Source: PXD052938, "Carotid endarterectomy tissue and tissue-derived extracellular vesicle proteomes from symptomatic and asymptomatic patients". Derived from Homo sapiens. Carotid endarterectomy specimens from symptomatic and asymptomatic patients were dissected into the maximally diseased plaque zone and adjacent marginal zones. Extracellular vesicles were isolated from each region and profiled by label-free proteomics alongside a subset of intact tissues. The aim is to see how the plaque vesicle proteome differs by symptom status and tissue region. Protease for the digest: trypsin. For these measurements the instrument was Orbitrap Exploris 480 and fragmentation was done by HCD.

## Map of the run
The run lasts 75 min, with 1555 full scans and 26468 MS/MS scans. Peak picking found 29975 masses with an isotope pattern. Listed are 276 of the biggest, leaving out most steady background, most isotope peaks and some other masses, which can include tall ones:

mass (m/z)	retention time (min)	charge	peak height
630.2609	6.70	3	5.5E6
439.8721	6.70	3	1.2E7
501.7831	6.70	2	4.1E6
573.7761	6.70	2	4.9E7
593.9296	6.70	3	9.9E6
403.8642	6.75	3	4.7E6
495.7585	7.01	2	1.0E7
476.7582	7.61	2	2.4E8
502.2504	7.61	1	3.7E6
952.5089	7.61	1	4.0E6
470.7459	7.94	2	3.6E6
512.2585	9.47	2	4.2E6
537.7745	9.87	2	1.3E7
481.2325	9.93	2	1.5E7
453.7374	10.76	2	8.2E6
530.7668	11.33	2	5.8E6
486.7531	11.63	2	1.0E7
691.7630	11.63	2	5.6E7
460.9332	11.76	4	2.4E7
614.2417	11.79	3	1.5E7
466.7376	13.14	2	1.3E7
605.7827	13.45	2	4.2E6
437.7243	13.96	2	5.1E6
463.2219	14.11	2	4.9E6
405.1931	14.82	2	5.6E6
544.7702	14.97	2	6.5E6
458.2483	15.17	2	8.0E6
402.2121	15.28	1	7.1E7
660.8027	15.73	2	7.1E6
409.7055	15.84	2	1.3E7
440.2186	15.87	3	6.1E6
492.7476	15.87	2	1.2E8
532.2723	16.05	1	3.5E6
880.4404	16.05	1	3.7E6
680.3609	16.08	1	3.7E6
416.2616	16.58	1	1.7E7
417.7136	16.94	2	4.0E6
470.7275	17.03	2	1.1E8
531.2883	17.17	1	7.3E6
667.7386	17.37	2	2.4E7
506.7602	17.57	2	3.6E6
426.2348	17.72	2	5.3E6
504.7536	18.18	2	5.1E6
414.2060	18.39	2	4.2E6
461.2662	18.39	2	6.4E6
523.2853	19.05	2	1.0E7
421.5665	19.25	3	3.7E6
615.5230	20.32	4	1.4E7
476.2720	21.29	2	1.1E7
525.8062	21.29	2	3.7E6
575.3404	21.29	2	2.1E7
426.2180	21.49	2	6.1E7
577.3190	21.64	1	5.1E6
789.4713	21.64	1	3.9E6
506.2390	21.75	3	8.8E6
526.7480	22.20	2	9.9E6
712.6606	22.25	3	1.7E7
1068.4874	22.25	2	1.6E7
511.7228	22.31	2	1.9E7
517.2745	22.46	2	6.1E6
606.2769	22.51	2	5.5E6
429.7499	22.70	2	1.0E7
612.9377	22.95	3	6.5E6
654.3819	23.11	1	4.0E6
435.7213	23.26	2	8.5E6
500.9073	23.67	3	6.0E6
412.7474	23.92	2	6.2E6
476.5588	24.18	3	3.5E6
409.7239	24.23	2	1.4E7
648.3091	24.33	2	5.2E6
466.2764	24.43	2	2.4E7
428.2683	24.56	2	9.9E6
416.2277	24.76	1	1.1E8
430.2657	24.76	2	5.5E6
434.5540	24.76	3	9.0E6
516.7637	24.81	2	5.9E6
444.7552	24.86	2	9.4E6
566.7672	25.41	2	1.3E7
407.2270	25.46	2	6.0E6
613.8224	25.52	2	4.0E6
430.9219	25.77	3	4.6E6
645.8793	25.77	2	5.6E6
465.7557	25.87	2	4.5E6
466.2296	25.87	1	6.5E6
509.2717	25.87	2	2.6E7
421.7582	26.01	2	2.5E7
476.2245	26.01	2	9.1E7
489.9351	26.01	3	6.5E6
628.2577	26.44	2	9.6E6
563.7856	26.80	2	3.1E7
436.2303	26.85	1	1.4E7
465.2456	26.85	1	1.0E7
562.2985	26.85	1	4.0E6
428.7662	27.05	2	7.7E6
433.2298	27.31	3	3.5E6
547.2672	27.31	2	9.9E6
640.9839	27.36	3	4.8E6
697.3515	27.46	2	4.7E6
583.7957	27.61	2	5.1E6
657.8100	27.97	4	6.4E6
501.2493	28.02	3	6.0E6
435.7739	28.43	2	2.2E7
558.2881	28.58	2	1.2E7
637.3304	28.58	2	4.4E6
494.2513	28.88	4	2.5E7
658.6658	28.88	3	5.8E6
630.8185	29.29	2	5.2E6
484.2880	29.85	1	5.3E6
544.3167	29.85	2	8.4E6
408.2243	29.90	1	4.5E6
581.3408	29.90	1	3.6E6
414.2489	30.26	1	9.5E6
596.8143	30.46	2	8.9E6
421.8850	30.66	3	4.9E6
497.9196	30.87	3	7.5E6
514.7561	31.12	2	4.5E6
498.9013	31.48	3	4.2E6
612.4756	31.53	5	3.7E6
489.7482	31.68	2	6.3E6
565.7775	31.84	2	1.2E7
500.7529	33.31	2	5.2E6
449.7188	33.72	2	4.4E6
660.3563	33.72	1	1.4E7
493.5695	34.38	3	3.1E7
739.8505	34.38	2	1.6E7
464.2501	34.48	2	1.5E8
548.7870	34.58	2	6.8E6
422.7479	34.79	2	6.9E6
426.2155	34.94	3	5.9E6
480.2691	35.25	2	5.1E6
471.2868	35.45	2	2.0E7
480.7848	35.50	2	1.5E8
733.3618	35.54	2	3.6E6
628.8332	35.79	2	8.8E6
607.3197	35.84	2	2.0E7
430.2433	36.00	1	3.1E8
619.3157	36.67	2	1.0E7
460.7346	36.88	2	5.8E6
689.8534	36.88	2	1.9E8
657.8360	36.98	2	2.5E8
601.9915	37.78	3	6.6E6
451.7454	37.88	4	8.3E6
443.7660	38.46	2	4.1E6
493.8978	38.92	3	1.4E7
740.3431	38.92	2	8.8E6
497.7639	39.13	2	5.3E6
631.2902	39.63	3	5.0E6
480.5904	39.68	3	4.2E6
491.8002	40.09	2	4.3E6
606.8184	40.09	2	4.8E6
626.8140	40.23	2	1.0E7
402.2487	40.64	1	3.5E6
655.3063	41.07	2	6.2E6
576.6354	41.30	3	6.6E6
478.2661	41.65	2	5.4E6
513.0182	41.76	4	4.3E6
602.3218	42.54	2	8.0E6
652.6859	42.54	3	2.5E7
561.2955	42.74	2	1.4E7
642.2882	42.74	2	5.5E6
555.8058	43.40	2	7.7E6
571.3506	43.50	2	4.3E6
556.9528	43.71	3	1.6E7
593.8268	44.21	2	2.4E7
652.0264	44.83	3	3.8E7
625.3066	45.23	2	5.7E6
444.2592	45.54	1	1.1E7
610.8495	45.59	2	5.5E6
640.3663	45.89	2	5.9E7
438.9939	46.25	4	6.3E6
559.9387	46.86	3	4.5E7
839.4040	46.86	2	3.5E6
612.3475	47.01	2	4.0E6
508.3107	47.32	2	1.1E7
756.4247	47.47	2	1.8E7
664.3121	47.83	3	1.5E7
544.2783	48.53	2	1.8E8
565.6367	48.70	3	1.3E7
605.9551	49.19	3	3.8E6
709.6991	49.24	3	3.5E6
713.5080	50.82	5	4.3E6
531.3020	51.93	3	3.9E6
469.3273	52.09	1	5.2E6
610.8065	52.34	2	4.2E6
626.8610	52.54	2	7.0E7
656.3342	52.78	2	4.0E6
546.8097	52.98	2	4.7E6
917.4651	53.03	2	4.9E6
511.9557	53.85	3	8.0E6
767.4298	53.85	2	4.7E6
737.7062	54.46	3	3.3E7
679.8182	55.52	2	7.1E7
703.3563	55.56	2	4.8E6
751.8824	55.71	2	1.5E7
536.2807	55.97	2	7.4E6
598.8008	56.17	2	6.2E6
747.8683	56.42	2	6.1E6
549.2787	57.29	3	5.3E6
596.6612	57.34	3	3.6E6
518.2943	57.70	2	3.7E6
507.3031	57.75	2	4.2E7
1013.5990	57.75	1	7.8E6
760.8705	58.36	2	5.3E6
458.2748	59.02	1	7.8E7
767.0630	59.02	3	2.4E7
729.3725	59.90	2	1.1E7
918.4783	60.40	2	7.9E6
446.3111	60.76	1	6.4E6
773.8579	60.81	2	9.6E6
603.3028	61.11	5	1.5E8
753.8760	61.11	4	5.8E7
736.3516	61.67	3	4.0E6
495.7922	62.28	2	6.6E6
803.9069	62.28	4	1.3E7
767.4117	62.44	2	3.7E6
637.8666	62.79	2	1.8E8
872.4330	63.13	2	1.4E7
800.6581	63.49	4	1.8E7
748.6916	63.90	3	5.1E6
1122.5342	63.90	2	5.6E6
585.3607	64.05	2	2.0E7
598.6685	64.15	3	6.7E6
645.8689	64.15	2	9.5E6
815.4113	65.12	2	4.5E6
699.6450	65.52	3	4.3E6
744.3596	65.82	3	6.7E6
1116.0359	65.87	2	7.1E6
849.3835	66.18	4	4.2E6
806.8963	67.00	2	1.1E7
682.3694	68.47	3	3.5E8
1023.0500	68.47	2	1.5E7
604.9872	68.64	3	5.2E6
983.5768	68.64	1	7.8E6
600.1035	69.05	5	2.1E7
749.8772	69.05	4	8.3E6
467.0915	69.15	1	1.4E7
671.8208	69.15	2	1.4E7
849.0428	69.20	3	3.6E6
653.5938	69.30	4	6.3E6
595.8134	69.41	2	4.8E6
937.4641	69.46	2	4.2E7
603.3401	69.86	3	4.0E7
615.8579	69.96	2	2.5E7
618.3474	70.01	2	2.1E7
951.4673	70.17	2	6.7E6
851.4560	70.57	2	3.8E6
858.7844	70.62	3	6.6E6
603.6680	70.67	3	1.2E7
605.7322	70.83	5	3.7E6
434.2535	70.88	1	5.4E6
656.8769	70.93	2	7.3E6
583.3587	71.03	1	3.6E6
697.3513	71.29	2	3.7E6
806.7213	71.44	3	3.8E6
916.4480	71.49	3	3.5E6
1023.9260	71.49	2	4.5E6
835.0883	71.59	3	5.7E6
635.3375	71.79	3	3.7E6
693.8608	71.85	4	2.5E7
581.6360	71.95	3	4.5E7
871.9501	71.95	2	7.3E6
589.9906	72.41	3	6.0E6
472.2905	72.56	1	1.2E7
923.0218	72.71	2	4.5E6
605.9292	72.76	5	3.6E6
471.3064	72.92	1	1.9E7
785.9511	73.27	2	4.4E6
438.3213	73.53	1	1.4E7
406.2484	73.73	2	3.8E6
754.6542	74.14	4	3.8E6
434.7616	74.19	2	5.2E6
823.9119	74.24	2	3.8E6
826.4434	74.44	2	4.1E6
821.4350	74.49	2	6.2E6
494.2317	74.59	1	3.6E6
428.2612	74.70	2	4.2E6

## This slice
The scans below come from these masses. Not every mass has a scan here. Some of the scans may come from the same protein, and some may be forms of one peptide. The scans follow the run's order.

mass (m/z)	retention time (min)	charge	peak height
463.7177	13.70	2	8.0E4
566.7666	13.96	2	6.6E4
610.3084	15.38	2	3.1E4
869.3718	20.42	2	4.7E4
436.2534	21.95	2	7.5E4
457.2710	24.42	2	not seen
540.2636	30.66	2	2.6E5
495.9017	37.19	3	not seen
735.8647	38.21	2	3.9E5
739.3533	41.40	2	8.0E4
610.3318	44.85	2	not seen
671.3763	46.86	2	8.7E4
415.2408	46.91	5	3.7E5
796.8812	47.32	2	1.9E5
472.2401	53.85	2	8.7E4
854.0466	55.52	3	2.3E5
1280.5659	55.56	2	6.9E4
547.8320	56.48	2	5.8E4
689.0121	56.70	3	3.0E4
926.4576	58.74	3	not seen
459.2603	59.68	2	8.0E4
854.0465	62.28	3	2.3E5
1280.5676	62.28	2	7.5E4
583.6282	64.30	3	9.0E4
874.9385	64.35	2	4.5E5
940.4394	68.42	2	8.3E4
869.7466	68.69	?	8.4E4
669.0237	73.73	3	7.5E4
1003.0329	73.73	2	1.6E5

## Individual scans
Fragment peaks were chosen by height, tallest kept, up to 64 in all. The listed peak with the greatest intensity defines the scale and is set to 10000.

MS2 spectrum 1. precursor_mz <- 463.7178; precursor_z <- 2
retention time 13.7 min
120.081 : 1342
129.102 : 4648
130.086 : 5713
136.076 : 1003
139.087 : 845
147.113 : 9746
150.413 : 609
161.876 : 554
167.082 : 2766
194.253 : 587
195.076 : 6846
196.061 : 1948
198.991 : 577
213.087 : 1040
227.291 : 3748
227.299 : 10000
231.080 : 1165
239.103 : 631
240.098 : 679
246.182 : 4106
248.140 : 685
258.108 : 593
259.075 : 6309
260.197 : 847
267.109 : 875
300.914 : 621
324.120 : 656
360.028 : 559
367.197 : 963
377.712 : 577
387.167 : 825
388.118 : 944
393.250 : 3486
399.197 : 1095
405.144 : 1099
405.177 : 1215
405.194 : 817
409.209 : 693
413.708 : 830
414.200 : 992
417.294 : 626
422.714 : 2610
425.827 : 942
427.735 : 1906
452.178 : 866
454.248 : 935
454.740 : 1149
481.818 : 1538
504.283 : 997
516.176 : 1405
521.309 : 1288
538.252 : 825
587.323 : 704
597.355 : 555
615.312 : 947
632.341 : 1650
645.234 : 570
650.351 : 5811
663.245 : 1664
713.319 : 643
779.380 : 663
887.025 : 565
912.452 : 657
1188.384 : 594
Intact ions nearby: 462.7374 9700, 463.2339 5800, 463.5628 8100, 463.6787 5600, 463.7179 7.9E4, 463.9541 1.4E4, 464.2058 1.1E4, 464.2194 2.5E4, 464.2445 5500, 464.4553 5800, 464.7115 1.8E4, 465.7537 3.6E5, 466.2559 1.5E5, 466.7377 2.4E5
Sequence: not identified

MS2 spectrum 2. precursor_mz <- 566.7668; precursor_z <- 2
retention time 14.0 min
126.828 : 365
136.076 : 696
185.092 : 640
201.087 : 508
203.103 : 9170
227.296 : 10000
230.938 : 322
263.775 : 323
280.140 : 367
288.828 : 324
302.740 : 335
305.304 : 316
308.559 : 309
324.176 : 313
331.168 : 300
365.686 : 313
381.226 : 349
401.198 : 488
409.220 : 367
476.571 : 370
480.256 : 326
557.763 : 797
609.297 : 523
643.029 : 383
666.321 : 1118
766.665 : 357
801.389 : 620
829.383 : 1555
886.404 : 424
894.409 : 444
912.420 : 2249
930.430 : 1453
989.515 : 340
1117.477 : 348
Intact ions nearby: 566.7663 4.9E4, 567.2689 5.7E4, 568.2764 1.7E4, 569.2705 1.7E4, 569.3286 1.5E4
Sequence: VTAHAEGYTPS (very high)
Assignments: 136.08 [imm Y]; 185.09 [y2-H2O+]; 201.09 [int AE]; 203.10 [y2+]; 280.14 [int AHA]; 381.23 [a4+]; 409.22 [b4+]; 480.26 [b5+]; 557.76 [parent-H2O++]; 609.30 [b6+]; 666.32 [b7+]; 801.39 [a8+]; 829.38 [b8+]; 912.42 [b9-H2O+]; 930.43 [b9+]

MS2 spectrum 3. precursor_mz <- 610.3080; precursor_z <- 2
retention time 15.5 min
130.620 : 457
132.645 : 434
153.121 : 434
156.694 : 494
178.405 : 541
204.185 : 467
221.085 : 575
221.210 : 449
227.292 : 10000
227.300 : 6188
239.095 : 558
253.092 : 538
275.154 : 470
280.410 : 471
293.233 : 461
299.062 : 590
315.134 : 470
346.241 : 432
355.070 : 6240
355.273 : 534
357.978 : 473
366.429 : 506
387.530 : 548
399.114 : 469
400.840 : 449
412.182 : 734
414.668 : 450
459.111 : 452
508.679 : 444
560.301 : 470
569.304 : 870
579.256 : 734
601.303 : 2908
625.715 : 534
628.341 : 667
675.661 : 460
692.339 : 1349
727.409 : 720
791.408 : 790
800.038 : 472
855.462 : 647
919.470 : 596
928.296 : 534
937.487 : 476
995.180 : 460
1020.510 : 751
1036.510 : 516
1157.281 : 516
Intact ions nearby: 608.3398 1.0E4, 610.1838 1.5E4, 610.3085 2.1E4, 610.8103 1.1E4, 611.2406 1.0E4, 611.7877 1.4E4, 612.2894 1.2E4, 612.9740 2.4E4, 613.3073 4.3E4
Sequence: QATQVLQEM(+15.99)R (very high)
Assignments: 412.18 [b4-NH3+]; 579.26 [y4+]; 601.30 [parent-H2O++]; 628.34 [y5-CH4SO+]; 692.34 [y5+]; 727.41 [y6-CH4SO+]; 791.41 [y6+]; 919.47 [y7+]; 1020.51 [y8+]

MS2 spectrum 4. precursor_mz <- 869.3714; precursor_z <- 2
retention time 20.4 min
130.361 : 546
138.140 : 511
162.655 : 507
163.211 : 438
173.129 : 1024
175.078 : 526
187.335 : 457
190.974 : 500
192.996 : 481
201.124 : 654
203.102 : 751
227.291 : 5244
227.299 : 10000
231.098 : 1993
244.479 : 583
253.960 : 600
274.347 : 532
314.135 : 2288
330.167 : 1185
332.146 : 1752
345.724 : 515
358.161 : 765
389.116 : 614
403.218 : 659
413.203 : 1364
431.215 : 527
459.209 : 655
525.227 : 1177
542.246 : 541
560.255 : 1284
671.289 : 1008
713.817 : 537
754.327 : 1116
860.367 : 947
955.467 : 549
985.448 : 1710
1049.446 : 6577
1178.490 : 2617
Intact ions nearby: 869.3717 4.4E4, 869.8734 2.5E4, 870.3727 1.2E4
Sequence: TETVEEPM(+15.99)EEEEAAK (high)
Assignments: 201.12 [y2-NH3+]; 203.10 [a2+]; 231.10 [b2+]; 314.14 [b3-H2O+]; 330.17 [int ETV]; 332.15 [b3+]; 358.16 [int VEE]; 403.22 [a4+]; 413.20 [b4-H2O+]; 431.22 [b4+]; 459.21 [int ETVE]; 525.23 [y9++]; 542.25 [b5-H2O+]; 560.26 [b5+]; 671.29 [b6-H2O+]; 754.33 [y13++]; 860.37 [parent-H2O++]; 985.45 [y9-CH4SO+]; 1049.45 [y9+]; 1178.49 [y10+]

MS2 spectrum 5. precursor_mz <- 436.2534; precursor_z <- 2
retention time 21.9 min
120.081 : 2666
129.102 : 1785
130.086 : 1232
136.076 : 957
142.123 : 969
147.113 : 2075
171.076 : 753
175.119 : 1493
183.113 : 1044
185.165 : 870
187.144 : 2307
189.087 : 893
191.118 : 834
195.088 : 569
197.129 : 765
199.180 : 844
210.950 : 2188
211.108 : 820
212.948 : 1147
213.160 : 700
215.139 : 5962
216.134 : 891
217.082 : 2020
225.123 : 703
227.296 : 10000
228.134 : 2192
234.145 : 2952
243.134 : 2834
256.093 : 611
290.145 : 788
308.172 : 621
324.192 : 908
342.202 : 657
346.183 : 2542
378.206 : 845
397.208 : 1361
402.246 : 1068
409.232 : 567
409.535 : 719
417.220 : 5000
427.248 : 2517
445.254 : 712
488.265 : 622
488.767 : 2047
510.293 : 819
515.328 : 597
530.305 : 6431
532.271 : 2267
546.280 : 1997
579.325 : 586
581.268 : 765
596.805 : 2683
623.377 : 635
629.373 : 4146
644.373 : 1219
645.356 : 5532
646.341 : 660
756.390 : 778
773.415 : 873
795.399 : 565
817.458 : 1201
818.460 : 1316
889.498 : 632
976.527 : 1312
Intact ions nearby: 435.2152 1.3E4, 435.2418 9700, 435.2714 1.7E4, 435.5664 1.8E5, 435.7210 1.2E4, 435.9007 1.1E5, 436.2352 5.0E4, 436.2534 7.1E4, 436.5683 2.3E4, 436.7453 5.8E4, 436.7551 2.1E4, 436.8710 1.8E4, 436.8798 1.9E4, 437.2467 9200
Sequence: ELVLAGNR (very high)
Assignments: 175.12 [y1+]; 215.14 [a2+]; 225.12 [b2-H2O+]; 243.13 [b2+]; 324.19 [b3-H2O+]; 342.20 [b3+]; 346.18 [y3+]; 417.22 [y4+]; 427.25 [parent-H2O++]; 530.31 [y5+]; 629.37 [y6+]
Further peaks fit a co-eluting peptide: ITDSAGHILYSK (3+, m/z 435.57): 147.11 [y1+]; 234.15 [y2+]; 397.21 [y3+]; 510.29 [y4+]; 623.38 [y5+]; 795.40 [b8+]; 817.46 [y7+]

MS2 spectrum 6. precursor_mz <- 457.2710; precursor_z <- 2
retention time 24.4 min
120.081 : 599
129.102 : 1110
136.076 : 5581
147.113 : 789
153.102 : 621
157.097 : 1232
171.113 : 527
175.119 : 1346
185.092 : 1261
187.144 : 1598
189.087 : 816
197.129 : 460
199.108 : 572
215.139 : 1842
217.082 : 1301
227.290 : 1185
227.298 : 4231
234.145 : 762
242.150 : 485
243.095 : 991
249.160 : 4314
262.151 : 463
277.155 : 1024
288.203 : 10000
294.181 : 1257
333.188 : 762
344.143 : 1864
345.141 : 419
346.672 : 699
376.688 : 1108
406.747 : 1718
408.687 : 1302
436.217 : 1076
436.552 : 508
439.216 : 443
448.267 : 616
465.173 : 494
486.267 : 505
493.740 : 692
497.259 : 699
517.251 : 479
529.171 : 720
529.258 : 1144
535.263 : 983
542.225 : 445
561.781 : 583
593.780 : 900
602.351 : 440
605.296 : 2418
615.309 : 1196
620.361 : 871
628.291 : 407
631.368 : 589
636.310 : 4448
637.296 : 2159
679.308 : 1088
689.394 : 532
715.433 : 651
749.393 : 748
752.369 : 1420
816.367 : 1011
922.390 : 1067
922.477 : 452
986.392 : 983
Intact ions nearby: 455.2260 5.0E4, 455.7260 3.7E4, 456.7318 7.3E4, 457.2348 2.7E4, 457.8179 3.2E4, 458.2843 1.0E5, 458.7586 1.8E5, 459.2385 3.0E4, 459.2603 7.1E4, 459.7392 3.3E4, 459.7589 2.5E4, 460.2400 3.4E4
Sequence: TPLT(-18.01)ATLSK (very low); alternatively TPLTAT(-18.01)LSK (very low)
Assignments for the first candidate: 129.10 [y1-H2O+]; 147.11 [y1+]; 171.11 [a2+]; 199.11 [b2+]; 234.15 [y2+]; 294.18 [b3-H2O+]; 406.75 [y8++]; 448.27 [parent-H2O++]; 602.35 [y6+]; 715.43 [y7+]

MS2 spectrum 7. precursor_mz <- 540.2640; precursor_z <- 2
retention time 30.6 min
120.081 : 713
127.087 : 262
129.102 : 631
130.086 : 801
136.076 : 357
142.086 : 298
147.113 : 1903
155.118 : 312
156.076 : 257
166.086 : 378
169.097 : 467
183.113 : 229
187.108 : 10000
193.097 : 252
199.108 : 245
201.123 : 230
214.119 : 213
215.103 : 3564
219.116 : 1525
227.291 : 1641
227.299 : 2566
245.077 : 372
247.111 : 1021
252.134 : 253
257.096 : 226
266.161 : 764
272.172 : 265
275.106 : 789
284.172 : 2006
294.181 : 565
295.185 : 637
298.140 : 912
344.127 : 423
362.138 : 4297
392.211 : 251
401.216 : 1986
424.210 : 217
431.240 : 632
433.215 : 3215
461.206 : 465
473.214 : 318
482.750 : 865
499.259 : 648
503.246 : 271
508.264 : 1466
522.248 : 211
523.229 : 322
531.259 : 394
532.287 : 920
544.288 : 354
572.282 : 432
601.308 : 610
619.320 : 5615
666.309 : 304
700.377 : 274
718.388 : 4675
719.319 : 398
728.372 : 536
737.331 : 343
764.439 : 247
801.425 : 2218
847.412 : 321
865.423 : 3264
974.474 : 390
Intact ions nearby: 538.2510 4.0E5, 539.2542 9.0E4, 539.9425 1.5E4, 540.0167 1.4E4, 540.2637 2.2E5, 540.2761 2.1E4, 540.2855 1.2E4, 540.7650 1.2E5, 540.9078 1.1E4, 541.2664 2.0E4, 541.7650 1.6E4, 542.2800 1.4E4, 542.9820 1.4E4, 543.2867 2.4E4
Sequence: DVM(+15.99)VSTFHK (very high)
Assignments: 120.08 [imm F]; 129.10 [y1-H2O+]; 130.09 [y1-NH3+]; 147.11 [y1+]; 187.11 [a2+]; 215.10 [b2+]; 219.12 [int VM(+15.99)-CO]; 247.11 [int VM(+15.99)]; 266.16 [y2-H2O+]; 284.17 [y2+]; 298.14 [b3-CH4SO+]; 344.13 [b3-H2O+]; 362.14 [b3+]; 401.22 [y7-CH4SO++]; 424.21 [y7-H2O++]; 431.24 [y3+]; 433.22 [y7++]; 461.21 [b4+]; 473.21 [int STFH]; 482.75 [y8++]; 508.26 [parent-CH4SO++]; 531.26 [parent-H2O++]; 532.29 [y4+]; 601.31 [y5-H2O+]; 619.32 [y5+]; 700.38 [y6-H2O+]; 718.39 [y6+]; 801.43 [y7-CH4SO+]; 847.41 [y7-H2O+]; 865.42 [y7+]

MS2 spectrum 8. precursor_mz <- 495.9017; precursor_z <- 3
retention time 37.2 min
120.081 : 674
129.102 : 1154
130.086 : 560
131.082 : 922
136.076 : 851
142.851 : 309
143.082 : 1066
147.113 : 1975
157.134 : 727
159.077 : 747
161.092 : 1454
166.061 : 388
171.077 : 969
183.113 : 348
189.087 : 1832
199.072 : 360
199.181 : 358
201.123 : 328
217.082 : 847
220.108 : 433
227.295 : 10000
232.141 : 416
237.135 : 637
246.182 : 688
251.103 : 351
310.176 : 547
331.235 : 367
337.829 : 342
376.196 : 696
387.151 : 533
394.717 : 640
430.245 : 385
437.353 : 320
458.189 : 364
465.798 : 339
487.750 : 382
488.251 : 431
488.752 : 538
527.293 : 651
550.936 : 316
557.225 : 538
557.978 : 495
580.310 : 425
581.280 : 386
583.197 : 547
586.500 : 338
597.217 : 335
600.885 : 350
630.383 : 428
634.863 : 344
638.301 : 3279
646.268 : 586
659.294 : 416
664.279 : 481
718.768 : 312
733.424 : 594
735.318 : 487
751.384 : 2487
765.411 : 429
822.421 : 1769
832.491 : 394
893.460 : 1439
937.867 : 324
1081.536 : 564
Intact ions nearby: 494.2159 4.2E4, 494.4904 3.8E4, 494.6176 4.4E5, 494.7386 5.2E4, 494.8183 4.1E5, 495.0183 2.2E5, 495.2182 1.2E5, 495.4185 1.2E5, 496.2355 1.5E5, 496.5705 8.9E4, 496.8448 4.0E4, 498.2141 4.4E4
Sequence: STSESTAALGC(+119.00)LVK (high)
Assignments: 129.10 [y1-H2O+]; 130.09 [y1-NH3+]; 147.11 [y1+]; 161.09 [a2+]; 171.08 [b2-H2O+]; 189.09 [b2+]; 246.18 [y2+]; 376.20 [y6++]; 387.15 [b4-H2O+]; 488.75 [y9-H2O++]; 581.28 [y4+]; 638.30 [y5+]; 646.27 [b7-H2O+]; 664.28 [b7+]; 735.32 [b8+]; 751.38 [y6+]; 822.42 [y7+]; 893.46 [y8+]; 1081.54 [y10+]

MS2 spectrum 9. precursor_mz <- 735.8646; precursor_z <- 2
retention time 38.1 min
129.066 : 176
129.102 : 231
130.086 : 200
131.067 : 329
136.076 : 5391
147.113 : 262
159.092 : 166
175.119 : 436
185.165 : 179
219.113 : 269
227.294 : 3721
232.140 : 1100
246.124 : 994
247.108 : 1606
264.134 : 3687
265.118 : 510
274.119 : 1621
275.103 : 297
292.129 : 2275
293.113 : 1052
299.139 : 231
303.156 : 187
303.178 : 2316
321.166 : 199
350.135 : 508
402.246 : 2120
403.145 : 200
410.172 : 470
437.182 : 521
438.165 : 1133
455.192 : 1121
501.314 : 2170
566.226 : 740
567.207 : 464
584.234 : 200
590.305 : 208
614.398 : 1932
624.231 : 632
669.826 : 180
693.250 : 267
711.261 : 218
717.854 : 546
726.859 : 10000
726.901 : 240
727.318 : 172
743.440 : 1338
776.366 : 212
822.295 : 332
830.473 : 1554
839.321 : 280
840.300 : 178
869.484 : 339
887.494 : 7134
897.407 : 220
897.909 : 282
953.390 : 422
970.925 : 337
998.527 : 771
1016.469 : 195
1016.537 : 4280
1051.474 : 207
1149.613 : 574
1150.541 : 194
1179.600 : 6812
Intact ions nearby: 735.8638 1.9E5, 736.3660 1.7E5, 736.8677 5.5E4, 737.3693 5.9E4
Sequence: QYYEGSEIVVAGR (very high)
Assignments: 129.07 [int AG]; 136.08 [imm Y]; 175.12 [y1+]; 232.14 [y2+]; 264.13 [a2+]; 265.12 [int YE-CO]; 274.12 [b2-H2O+]; 275.10 [b2-NH3+]; 292.13 [b2+]; 293.11 [int YE]; 303.18 [y3+]; 350.14 [int YEG]; 402.25 [y4+]; 403.15 [int EGSE]; 437.18 [b3-H2O+]; 438.17 [b3-NH3+]; 455.19 [b3+]; 501.31 [y5+]; 566.23 [b4-H2O+]; 567.21 [b4-NH3+]; 584.23 [b4+]; 590.31 [y11++]; 614.40 [y6+]; 624.23 [b5-NH3+]; 711.26 [b6-NH3+]; 726.86 [parent-H2O++]; 743.44 [y7+]; 830.47 [y8+]; 839.32 [b7-H2O+]; 840.30 [b7-NH3+]; 869.48 [y9-H2O+]; 887.49 [y9+]; 953.39 [b8-NH3+]; 998.53 [y10-H2O+]; 1016.54 [y10+]; 1051.47 [b9-H2O+]; 1150.54 [b10-H2O+]; 1179.60 [y11+]

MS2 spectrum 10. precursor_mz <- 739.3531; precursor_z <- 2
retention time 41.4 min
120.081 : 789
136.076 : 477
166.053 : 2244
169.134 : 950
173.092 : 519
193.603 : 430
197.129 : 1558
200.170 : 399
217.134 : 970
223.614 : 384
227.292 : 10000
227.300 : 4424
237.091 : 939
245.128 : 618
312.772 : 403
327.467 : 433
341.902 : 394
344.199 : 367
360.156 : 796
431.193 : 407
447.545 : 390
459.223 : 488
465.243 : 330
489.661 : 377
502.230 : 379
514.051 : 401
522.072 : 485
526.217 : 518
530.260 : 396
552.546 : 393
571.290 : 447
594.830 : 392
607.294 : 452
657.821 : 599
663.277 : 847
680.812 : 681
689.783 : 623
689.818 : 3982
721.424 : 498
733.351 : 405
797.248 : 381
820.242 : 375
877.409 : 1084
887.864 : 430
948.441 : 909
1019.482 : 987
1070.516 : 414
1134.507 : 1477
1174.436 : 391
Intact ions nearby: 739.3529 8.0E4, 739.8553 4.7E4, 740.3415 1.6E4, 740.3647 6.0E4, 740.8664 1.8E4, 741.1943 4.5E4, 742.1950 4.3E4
Sequence: VPFDAATLHTSTAM(+15.99) (very high)
Assignments: 120.08 [imm F]; 166.05 [y1+]; 169.13 [a2+]; 173.09 [y2-CH4SO+]; 197.13 [b2+]; 237.09 [y2+]; 344.20 [b3+]; 360.16 [int PFD]; 431.19 [int PFDA]; 459.22 [b4+]; 502.23 [int PFDAA]; 526.22 [y5+]; 530.26 [b5+]; 657.82 [y13-CH4SO++]; 663.28 [y6+]; 680.81 [y13-H2O++]; 689.82 [y13++]; 877.41 [y8+]; 948.44 [y9+]; 1019.48 [y10+]; 1070.52 [y11-CH4SO+]; 1134.51 [y11+]

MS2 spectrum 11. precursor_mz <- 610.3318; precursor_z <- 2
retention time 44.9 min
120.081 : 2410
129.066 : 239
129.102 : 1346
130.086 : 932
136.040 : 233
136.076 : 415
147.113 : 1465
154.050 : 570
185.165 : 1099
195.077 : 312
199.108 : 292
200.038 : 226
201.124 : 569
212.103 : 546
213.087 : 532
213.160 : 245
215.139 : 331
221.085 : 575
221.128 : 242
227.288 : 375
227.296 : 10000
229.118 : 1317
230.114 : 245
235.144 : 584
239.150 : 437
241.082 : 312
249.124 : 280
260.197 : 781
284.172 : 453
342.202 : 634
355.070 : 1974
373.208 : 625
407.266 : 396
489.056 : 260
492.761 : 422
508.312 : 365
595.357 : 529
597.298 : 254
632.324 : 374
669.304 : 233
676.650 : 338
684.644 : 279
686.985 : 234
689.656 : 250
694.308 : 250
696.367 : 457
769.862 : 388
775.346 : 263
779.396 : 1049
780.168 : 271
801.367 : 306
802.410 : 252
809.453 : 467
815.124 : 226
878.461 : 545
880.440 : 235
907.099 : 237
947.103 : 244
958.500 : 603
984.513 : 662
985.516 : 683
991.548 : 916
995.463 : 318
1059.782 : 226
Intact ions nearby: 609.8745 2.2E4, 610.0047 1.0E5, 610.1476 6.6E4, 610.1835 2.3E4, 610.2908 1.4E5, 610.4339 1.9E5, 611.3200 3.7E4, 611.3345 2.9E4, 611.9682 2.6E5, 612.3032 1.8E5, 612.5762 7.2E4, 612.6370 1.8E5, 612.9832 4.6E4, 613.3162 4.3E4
Sequence: VELVFSATPEK (very high)
Assignments: 120.08 [imm F]; 129.10 [y1-H2O+]; 130.09 [y1-NH3+]; 147.11 [y1+]; 201.12 [a2+]; 229.12 [b2+]; 342.20 [b3+]; 373.21 [y3+]; 632.32 [y6+]; 779.40 [y7+]; 878.46 [y8+]; 991.55 [y9+]

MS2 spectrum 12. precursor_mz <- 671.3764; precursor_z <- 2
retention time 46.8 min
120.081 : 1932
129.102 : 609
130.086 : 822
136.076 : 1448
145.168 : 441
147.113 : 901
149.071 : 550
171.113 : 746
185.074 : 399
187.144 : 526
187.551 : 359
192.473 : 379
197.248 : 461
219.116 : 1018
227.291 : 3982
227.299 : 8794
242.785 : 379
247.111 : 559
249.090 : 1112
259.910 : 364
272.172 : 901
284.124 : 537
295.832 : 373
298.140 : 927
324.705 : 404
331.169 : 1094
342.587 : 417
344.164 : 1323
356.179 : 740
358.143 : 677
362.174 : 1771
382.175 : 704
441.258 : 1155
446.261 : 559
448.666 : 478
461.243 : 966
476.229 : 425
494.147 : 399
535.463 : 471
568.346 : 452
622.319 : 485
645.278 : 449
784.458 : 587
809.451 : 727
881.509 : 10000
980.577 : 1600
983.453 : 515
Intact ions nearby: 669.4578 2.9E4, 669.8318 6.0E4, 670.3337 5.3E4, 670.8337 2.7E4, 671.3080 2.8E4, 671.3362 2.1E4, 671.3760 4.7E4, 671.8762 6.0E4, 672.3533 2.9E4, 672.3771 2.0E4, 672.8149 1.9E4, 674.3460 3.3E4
Sequence: LTM(+15.99)VPPNIAELK (high)
Assignments: 129.10 [y1-H2O+]; 130.09 [y1-NH3+]; 147.11 [y1+]; 187.14 [a2+]; 344.16 [b3-H2O+]; 362.17 [b3+]; 441.26 [y8++]; 461.24 [b4+]; 622.32 [int PPNIAE]; 784.46 [y7+]; 881.51 [y8+]; 980.58 [y9+]

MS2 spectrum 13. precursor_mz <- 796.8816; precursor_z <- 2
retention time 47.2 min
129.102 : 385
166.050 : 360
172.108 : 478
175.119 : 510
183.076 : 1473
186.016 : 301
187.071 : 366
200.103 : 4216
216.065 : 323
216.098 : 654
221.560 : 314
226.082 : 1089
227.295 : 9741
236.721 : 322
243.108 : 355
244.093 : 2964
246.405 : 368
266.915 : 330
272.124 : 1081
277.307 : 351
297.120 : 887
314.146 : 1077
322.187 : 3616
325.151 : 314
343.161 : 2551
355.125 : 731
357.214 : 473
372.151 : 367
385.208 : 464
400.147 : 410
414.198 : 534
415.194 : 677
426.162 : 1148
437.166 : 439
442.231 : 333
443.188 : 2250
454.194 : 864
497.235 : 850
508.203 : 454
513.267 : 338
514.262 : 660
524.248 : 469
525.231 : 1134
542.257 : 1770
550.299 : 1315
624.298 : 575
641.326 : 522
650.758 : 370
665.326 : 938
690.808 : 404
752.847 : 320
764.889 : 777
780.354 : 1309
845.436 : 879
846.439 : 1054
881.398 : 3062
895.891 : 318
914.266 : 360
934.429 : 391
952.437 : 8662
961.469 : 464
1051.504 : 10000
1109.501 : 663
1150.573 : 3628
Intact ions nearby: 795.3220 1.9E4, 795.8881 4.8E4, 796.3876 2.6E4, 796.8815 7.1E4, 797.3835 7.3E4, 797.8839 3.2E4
Sequence: AQNEVVATDDLDFR (very high)
Assignments: 172.11 [a2+]; 175.12 [y1+]; 183.08 [b2-NH3+]; 200.10 [b2+]; 216.10 [int NE-CO]; 226.08 [int NE-H2O]; 243.11 [int QN]; 244.09 [int NE]; 297.12 [b3-NH3+]; 314.15 [b3+]; 322.19 [y2+]; 325.15 [int NEV-H2O]; 343.16 [int NEV]; 372.15 [int QNE]; 415.19 [a4+]; 426.16 [b4-NH3+]; 442.23 [int NEVV]; 443.19 [b4+]; 514.26 [a5+]; 524.25 [b5-H2O+]; 525.23 [b5-NH3+]; 542.26 [b5+]; 550.30 [y4+]; 624.30 [b6-NH3+]; 641.33 [b6+]; 665.33 [y5+]; 752.85 [y13-NH3++]; 780.35 [y6+]; 881.40 [y7+]; 934.43 [y8-H2O+]; 952.44 [y8+]; 1051.50 [y9+]; 1150.57 [y10+]

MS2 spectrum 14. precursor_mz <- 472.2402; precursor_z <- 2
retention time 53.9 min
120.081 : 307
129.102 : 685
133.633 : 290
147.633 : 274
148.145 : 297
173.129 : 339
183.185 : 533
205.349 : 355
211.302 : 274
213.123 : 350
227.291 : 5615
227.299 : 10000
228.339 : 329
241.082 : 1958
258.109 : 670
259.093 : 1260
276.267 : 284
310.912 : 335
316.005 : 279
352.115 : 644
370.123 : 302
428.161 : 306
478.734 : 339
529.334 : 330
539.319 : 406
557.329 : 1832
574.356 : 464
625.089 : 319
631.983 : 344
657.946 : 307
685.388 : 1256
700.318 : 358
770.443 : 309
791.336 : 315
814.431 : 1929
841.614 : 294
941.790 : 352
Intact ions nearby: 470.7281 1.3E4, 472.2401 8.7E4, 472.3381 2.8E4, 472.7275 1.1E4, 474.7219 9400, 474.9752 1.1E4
Sequence: EEE(-18.01)ISNLK (low)
Assignments: 129.10 [y1-H2O+]; 241.08 [b2-H2O+]; 259.09 [b2+]; 352.12 [b3-H2O+]; 370.12 [b3+]; 557.33 [y5-NH3+]; 574.36 [y5+]; 685.39 [y6+]; 814.43 [y7+]

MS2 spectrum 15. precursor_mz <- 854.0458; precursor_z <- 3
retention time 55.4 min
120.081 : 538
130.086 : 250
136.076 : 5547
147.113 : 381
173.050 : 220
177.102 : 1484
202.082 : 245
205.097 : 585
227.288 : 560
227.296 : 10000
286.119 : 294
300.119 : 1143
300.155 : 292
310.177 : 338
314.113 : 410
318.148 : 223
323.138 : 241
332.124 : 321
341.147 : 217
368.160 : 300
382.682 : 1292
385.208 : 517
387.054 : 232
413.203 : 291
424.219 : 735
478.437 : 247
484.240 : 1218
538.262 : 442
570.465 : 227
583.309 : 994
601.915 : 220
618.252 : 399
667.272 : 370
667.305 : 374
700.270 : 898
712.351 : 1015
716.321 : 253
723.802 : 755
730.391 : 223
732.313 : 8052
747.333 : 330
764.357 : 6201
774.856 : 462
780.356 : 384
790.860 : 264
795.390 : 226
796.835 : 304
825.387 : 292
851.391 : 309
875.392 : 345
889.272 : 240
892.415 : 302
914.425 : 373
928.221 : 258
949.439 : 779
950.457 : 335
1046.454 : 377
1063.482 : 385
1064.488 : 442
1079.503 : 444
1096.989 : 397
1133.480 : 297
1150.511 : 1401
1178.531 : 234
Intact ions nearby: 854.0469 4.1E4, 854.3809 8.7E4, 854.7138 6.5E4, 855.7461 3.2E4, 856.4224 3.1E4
Sequence: GFYPSDISVEWESNGQPENNYK (very high)
Assignments: 120.08 [imm F]; 130.09 [y1-NH3+]; 136.08 [imm Y]; 147.11 [y1+]; 177.10 [a2+]; 202.08 [int SN]; 205.10 [b2+]; 300.12 [int PSD]; 310.18 [y2+]; 341.15 [int PEN]; 368.16 [b3+]; 382.68 [y6++]; 413.20 [int PSDI]; 424.22 [y3+]; 538.26 [y4+]; 618.25 [int PENNY]; 667.27 [b6+]; 667.31 [y5+]; 747.33 [y6-NH3+]; 764.36 [y6+]; 780.36 [b7+]; 875.39 [y7-NH3+]; 892.42 [y7+]; 949.44 [y8+]; 1046.45 [y9-NH3+]; 1063.48 [y9+]; 1064.49 [y9+ 13C]; 1096.99 [y19++]; 1133.48 [y10-NH3+]; 1150.51 [y10+]; 1178.53 [y20++]

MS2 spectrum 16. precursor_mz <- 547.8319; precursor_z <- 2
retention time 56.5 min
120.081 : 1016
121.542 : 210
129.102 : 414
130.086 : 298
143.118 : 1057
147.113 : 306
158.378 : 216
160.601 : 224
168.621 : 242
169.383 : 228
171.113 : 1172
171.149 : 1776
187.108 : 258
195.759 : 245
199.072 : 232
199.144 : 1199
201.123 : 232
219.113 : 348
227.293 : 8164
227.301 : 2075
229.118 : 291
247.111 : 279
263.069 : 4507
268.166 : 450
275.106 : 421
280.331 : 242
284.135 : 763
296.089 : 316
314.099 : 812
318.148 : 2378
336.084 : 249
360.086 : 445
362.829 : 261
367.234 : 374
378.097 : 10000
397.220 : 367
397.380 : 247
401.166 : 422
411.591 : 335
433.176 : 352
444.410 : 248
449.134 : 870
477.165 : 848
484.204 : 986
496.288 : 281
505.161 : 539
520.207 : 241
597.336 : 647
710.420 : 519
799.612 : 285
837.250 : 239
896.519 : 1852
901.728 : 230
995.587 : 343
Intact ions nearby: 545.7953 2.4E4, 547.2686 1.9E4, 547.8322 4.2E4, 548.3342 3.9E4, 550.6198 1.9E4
Sequence: VVSVLTVLHQ (very high)
Assignments: 171.15 [a2+]; 199.14 [b2+]; 268.17 [b3-H2O+]; 284.14 [y2+]; 367.23 [b4-H2O+]; 397.22 [y3+]; 496.29 [y4+]; 597.34 [y5+]; 710.42 [y6+]; 896.52 [y8+]; 995.59 [y9+]

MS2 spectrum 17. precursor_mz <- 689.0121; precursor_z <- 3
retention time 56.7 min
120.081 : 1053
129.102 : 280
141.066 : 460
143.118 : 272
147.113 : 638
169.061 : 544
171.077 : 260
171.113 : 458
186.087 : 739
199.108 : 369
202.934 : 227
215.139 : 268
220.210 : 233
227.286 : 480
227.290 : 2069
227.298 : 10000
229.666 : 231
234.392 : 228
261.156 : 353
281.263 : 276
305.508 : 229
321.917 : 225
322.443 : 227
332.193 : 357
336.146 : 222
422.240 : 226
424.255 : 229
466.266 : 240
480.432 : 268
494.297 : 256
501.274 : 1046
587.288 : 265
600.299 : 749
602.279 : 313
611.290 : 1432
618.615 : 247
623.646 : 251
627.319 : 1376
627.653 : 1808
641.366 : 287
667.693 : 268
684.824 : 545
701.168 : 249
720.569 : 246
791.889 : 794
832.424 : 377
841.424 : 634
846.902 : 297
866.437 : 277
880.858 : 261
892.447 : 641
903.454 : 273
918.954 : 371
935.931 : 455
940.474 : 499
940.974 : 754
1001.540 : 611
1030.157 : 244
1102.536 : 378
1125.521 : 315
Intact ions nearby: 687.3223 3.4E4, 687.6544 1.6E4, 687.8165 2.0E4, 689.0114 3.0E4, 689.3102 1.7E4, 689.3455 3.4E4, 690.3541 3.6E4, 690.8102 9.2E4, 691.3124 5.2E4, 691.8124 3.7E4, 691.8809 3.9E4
Sequence: none found

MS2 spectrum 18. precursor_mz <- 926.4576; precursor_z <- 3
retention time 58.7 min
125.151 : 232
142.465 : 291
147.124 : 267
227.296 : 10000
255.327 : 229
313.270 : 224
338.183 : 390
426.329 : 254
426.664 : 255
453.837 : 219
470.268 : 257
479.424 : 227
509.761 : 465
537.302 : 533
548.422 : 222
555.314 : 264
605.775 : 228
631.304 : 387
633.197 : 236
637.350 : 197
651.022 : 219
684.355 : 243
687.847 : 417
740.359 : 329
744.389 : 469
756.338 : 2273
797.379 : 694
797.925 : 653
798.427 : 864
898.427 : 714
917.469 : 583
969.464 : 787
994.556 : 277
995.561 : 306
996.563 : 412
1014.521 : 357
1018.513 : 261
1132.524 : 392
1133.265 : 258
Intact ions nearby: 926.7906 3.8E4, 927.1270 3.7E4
Sequence: HPPVVM(+15.99)NGAVADGILASYATGSSVEYR (high)
Assignments: 338.18 [y2+]; 509.76 [b10++]; 631.30 [b13++]; 687.85 [b14++]; 740.36 [y6+]; 744.39 [b15++]; 797.38 [y7+]; 898.43 [y8+]; 969.46 [y9+]; 1018.51 [b10+]; 1132.52 [y10+]

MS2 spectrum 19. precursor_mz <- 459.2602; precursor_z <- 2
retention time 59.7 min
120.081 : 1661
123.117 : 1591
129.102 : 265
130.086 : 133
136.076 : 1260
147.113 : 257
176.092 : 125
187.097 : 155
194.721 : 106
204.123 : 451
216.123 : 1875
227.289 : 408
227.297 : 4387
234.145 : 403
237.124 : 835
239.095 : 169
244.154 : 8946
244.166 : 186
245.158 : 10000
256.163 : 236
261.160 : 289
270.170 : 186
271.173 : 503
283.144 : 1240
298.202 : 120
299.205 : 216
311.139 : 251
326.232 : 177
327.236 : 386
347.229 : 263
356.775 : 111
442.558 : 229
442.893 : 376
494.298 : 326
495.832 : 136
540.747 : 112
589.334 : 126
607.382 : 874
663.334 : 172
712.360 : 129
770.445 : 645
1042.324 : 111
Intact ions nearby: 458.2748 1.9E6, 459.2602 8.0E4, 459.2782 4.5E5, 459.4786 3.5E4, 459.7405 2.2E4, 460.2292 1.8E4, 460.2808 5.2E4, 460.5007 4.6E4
Sequence: FYLFLSK (very high)
Assignments: 120.08 [imm F]; 129.10 [y1-H2O+]; 130.09 [y1-NH3+]; 136.08 [imm Y]; 147.11 [y1+]; 234.15 [y2+]; 283.14 [a2+]; 311.14 [b2+]; 347.23 [y3+]; 494.30 [y4+]; 607.38 [y5+]; 770.45 [y6+]

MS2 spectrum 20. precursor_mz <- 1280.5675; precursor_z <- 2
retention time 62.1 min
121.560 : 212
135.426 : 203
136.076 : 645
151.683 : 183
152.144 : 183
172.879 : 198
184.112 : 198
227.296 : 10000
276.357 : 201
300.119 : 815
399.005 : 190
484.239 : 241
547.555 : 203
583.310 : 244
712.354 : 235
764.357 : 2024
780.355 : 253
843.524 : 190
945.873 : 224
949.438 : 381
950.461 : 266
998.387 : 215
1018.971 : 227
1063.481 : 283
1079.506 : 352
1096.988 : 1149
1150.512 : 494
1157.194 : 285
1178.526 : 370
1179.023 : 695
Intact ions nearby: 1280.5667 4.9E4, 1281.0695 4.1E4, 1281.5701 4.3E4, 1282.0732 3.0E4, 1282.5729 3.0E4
The same neutral mass as scan 15, at another charge, but 7 min later. Shared peaks include scan 15's b7+, y6+, y8+, y9+, y10+, y19++ and y20++.
Sequence: GFYPSDISVEWESNGQPENNYK (high)
Assignments: 136.08 [imm Y]; 300.12 [int PSD]; 764.36 [y6+]; 780.36 [b7+]; 949.44 [y8+]; 1063.48 [y9+]; 1096.99 [y19++]; 1150.51 [y10+]; 1178.53 [y20++]; 1179.02 [y20++ 13C]

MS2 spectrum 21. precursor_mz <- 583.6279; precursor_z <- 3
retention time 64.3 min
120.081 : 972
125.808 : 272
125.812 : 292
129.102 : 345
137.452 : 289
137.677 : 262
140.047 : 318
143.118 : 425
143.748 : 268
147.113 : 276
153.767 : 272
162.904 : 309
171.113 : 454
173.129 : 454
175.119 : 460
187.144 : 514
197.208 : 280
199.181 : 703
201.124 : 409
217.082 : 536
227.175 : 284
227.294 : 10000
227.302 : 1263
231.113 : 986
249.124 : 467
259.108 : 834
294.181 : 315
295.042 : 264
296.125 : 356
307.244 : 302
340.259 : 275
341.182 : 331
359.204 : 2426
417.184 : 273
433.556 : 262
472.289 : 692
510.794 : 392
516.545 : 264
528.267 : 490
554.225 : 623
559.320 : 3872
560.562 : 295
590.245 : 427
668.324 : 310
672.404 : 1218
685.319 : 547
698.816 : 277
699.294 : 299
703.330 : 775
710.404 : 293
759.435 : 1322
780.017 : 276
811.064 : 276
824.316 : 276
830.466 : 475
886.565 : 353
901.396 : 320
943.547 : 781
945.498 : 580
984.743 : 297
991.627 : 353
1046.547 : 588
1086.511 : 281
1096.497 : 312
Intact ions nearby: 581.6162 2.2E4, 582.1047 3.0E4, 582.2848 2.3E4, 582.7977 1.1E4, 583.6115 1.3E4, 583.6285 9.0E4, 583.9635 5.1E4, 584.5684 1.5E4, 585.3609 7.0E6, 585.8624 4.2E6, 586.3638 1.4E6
Sequence: EFDPTITDASLSLPSR (very high)
Assignments: 120.08 [imm F]; 175.12 [y1+]; 249.12 [a2+]; 259.11 [b2-H2O+]; 359.20 [y3+]; 472.29 [y4+]; 528.27 [int PTITD]; 559.32 [y5+]; 590.25 [b5+]; 672.40 [y6+]; 685.32 [b6-H2O+]; 703.33 [b6+]; 759.44 [y7+]; 830.47 [y8+]; 901.40 [b8-H2O+]; 945.50 [y9+]; 1046.55 [y10+]

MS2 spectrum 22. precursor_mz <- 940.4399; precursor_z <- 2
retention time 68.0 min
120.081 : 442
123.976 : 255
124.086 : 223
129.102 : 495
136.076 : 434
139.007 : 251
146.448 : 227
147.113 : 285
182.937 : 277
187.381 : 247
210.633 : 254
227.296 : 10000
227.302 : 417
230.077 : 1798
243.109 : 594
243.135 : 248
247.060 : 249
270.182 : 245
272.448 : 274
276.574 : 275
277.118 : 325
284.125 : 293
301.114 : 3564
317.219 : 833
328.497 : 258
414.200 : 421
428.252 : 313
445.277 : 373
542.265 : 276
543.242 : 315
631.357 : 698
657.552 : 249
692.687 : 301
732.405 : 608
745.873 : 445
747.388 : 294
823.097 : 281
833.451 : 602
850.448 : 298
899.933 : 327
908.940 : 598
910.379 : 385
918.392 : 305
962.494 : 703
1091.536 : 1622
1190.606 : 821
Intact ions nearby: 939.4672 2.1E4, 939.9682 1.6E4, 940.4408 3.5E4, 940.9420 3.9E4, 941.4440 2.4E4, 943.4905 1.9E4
Sequence: NDALEM(+15.99)VEETTWQGLK (very high)
Assignments: 129.10 [y1-H2O+]; 147.11 [y1+]; 230.08 [b2+]; 243.14 [int LE]; 301.11 [b3+]; 317.22 [y3+]; 414.20 [b4+]; 428.25 [y4-NH3+]; 445.28 [y4+]; 543.24 [b5+]; 631.36 [y5+]; 732.41 [y6+]; 833.45 [y7+]; 918.39 [b8+]; 962.49 [y8+]; 1091.54 [y9+]; 1190.61 [y10+]

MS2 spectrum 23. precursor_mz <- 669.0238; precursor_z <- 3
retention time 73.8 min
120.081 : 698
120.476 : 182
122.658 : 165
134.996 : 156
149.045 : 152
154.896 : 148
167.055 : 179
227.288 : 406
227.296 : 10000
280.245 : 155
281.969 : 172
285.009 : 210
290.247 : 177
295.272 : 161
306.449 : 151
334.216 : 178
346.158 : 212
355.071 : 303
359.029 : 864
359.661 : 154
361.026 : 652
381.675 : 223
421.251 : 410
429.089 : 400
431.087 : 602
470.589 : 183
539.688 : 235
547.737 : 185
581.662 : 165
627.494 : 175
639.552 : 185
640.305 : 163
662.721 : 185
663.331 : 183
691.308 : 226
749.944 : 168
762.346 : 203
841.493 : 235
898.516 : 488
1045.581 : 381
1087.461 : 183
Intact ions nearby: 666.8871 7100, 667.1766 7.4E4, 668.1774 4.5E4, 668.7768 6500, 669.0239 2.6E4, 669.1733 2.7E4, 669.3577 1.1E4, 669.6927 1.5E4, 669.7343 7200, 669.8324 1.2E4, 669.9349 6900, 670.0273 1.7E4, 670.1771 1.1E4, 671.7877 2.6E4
Sequence: M(+15.99)TNTNLAVVFGPNLLWAK (high)
Assignments: 120.08 [imm F]; 421.25 [y7++]; 691.31 [b6+]; 762.35 [b7+]; 841.49 [y7+]; 898.52 [y8+]; 1045.58 [y9+]

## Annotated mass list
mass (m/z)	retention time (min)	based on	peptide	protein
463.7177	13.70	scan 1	unknown	-
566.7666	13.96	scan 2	VTAHAEGYTPS	AEBP1
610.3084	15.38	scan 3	QATQVLQEM(+15.99)R	PLEKHO2
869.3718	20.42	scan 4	TETVEEPM(+15.99)EEEEAAK	HSP90B1
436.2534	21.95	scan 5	ELVLAGNR	IGFALS
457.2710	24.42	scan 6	TPLT(-18.01)ATLSK (only a guess)	IGHA1, if the peptide is right
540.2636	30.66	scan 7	DVM(+15.99)VSTFHK	S100A4
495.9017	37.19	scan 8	STSESTAALGC(+119.00)LVK	IGHG2 (or a close relative)
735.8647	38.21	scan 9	QYYEGSEIVVAGR	ITIH1
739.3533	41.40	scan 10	VPFDAATLHTSTAM(+15.99)	GSN
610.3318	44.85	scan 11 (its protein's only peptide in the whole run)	VELVFSATPEK	TNS3 (rests on one peptide)
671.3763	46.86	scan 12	LTM(+15.99)VPPNIAELK	RSU1
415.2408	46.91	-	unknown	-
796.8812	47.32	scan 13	AQNEVVATDDLDFR	AEBP1
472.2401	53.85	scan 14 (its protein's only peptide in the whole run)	EEE(-18.01)ISNLK (only a guess)	ROCK1, if the peptide is right (rests on one peptide)
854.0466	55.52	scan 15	GFYPSDISVEWESNGQPENNYK	IGHG2
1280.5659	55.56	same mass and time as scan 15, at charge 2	GFYPSDISVEWESNGQPENNYK	IGHG2
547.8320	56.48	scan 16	VVSVLTVLHQ	Immunoglobulin gamma-1 heavy chain (P0DOX5) (or a close relative)
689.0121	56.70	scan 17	unknown	-
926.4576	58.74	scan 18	HPPVVM(+15.99)NGAVADGILASYATGSSVEYR	F13B
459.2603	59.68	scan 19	FYLFLSK	SPTA1
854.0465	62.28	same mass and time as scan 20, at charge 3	GFYPSDISVEWESNGQPENNYK	IGHG2
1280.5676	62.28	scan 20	GFYPSDISVEWESNGQPENNYK	IGHG2
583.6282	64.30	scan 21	EFDPTITDASLSLPSR	CALD1
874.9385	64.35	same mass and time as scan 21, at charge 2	EFDPTITDASLSLPSR	CALD1
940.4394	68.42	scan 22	NDALEM(+15.99)VEETTWQGLK	ACADVL
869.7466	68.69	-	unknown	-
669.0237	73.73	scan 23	M(+15.99)TNTNLAVVFGPNLLWAK	ARHGAP1
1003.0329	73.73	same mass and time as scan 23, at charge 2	M(+15.99)TNTNLAVVFGPNLLWAK	ARHGAP1

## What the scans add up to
- Scans 2 and 13: 2 peptides of Adipocyte enhancer-binding protein 1 (AEBP1, Q8IUX7). These scans cover residues 550-563 and 953-963 of its 1158 residues.
- Scans 8, 15 and 20: 2 peptides of Immunoglobulin heavy constant gamma 2 (IGHG2, P01859). These scans cover residues 17-30 and 250-271 of its 395 residues. 1 of the peptides could also come from a close relative.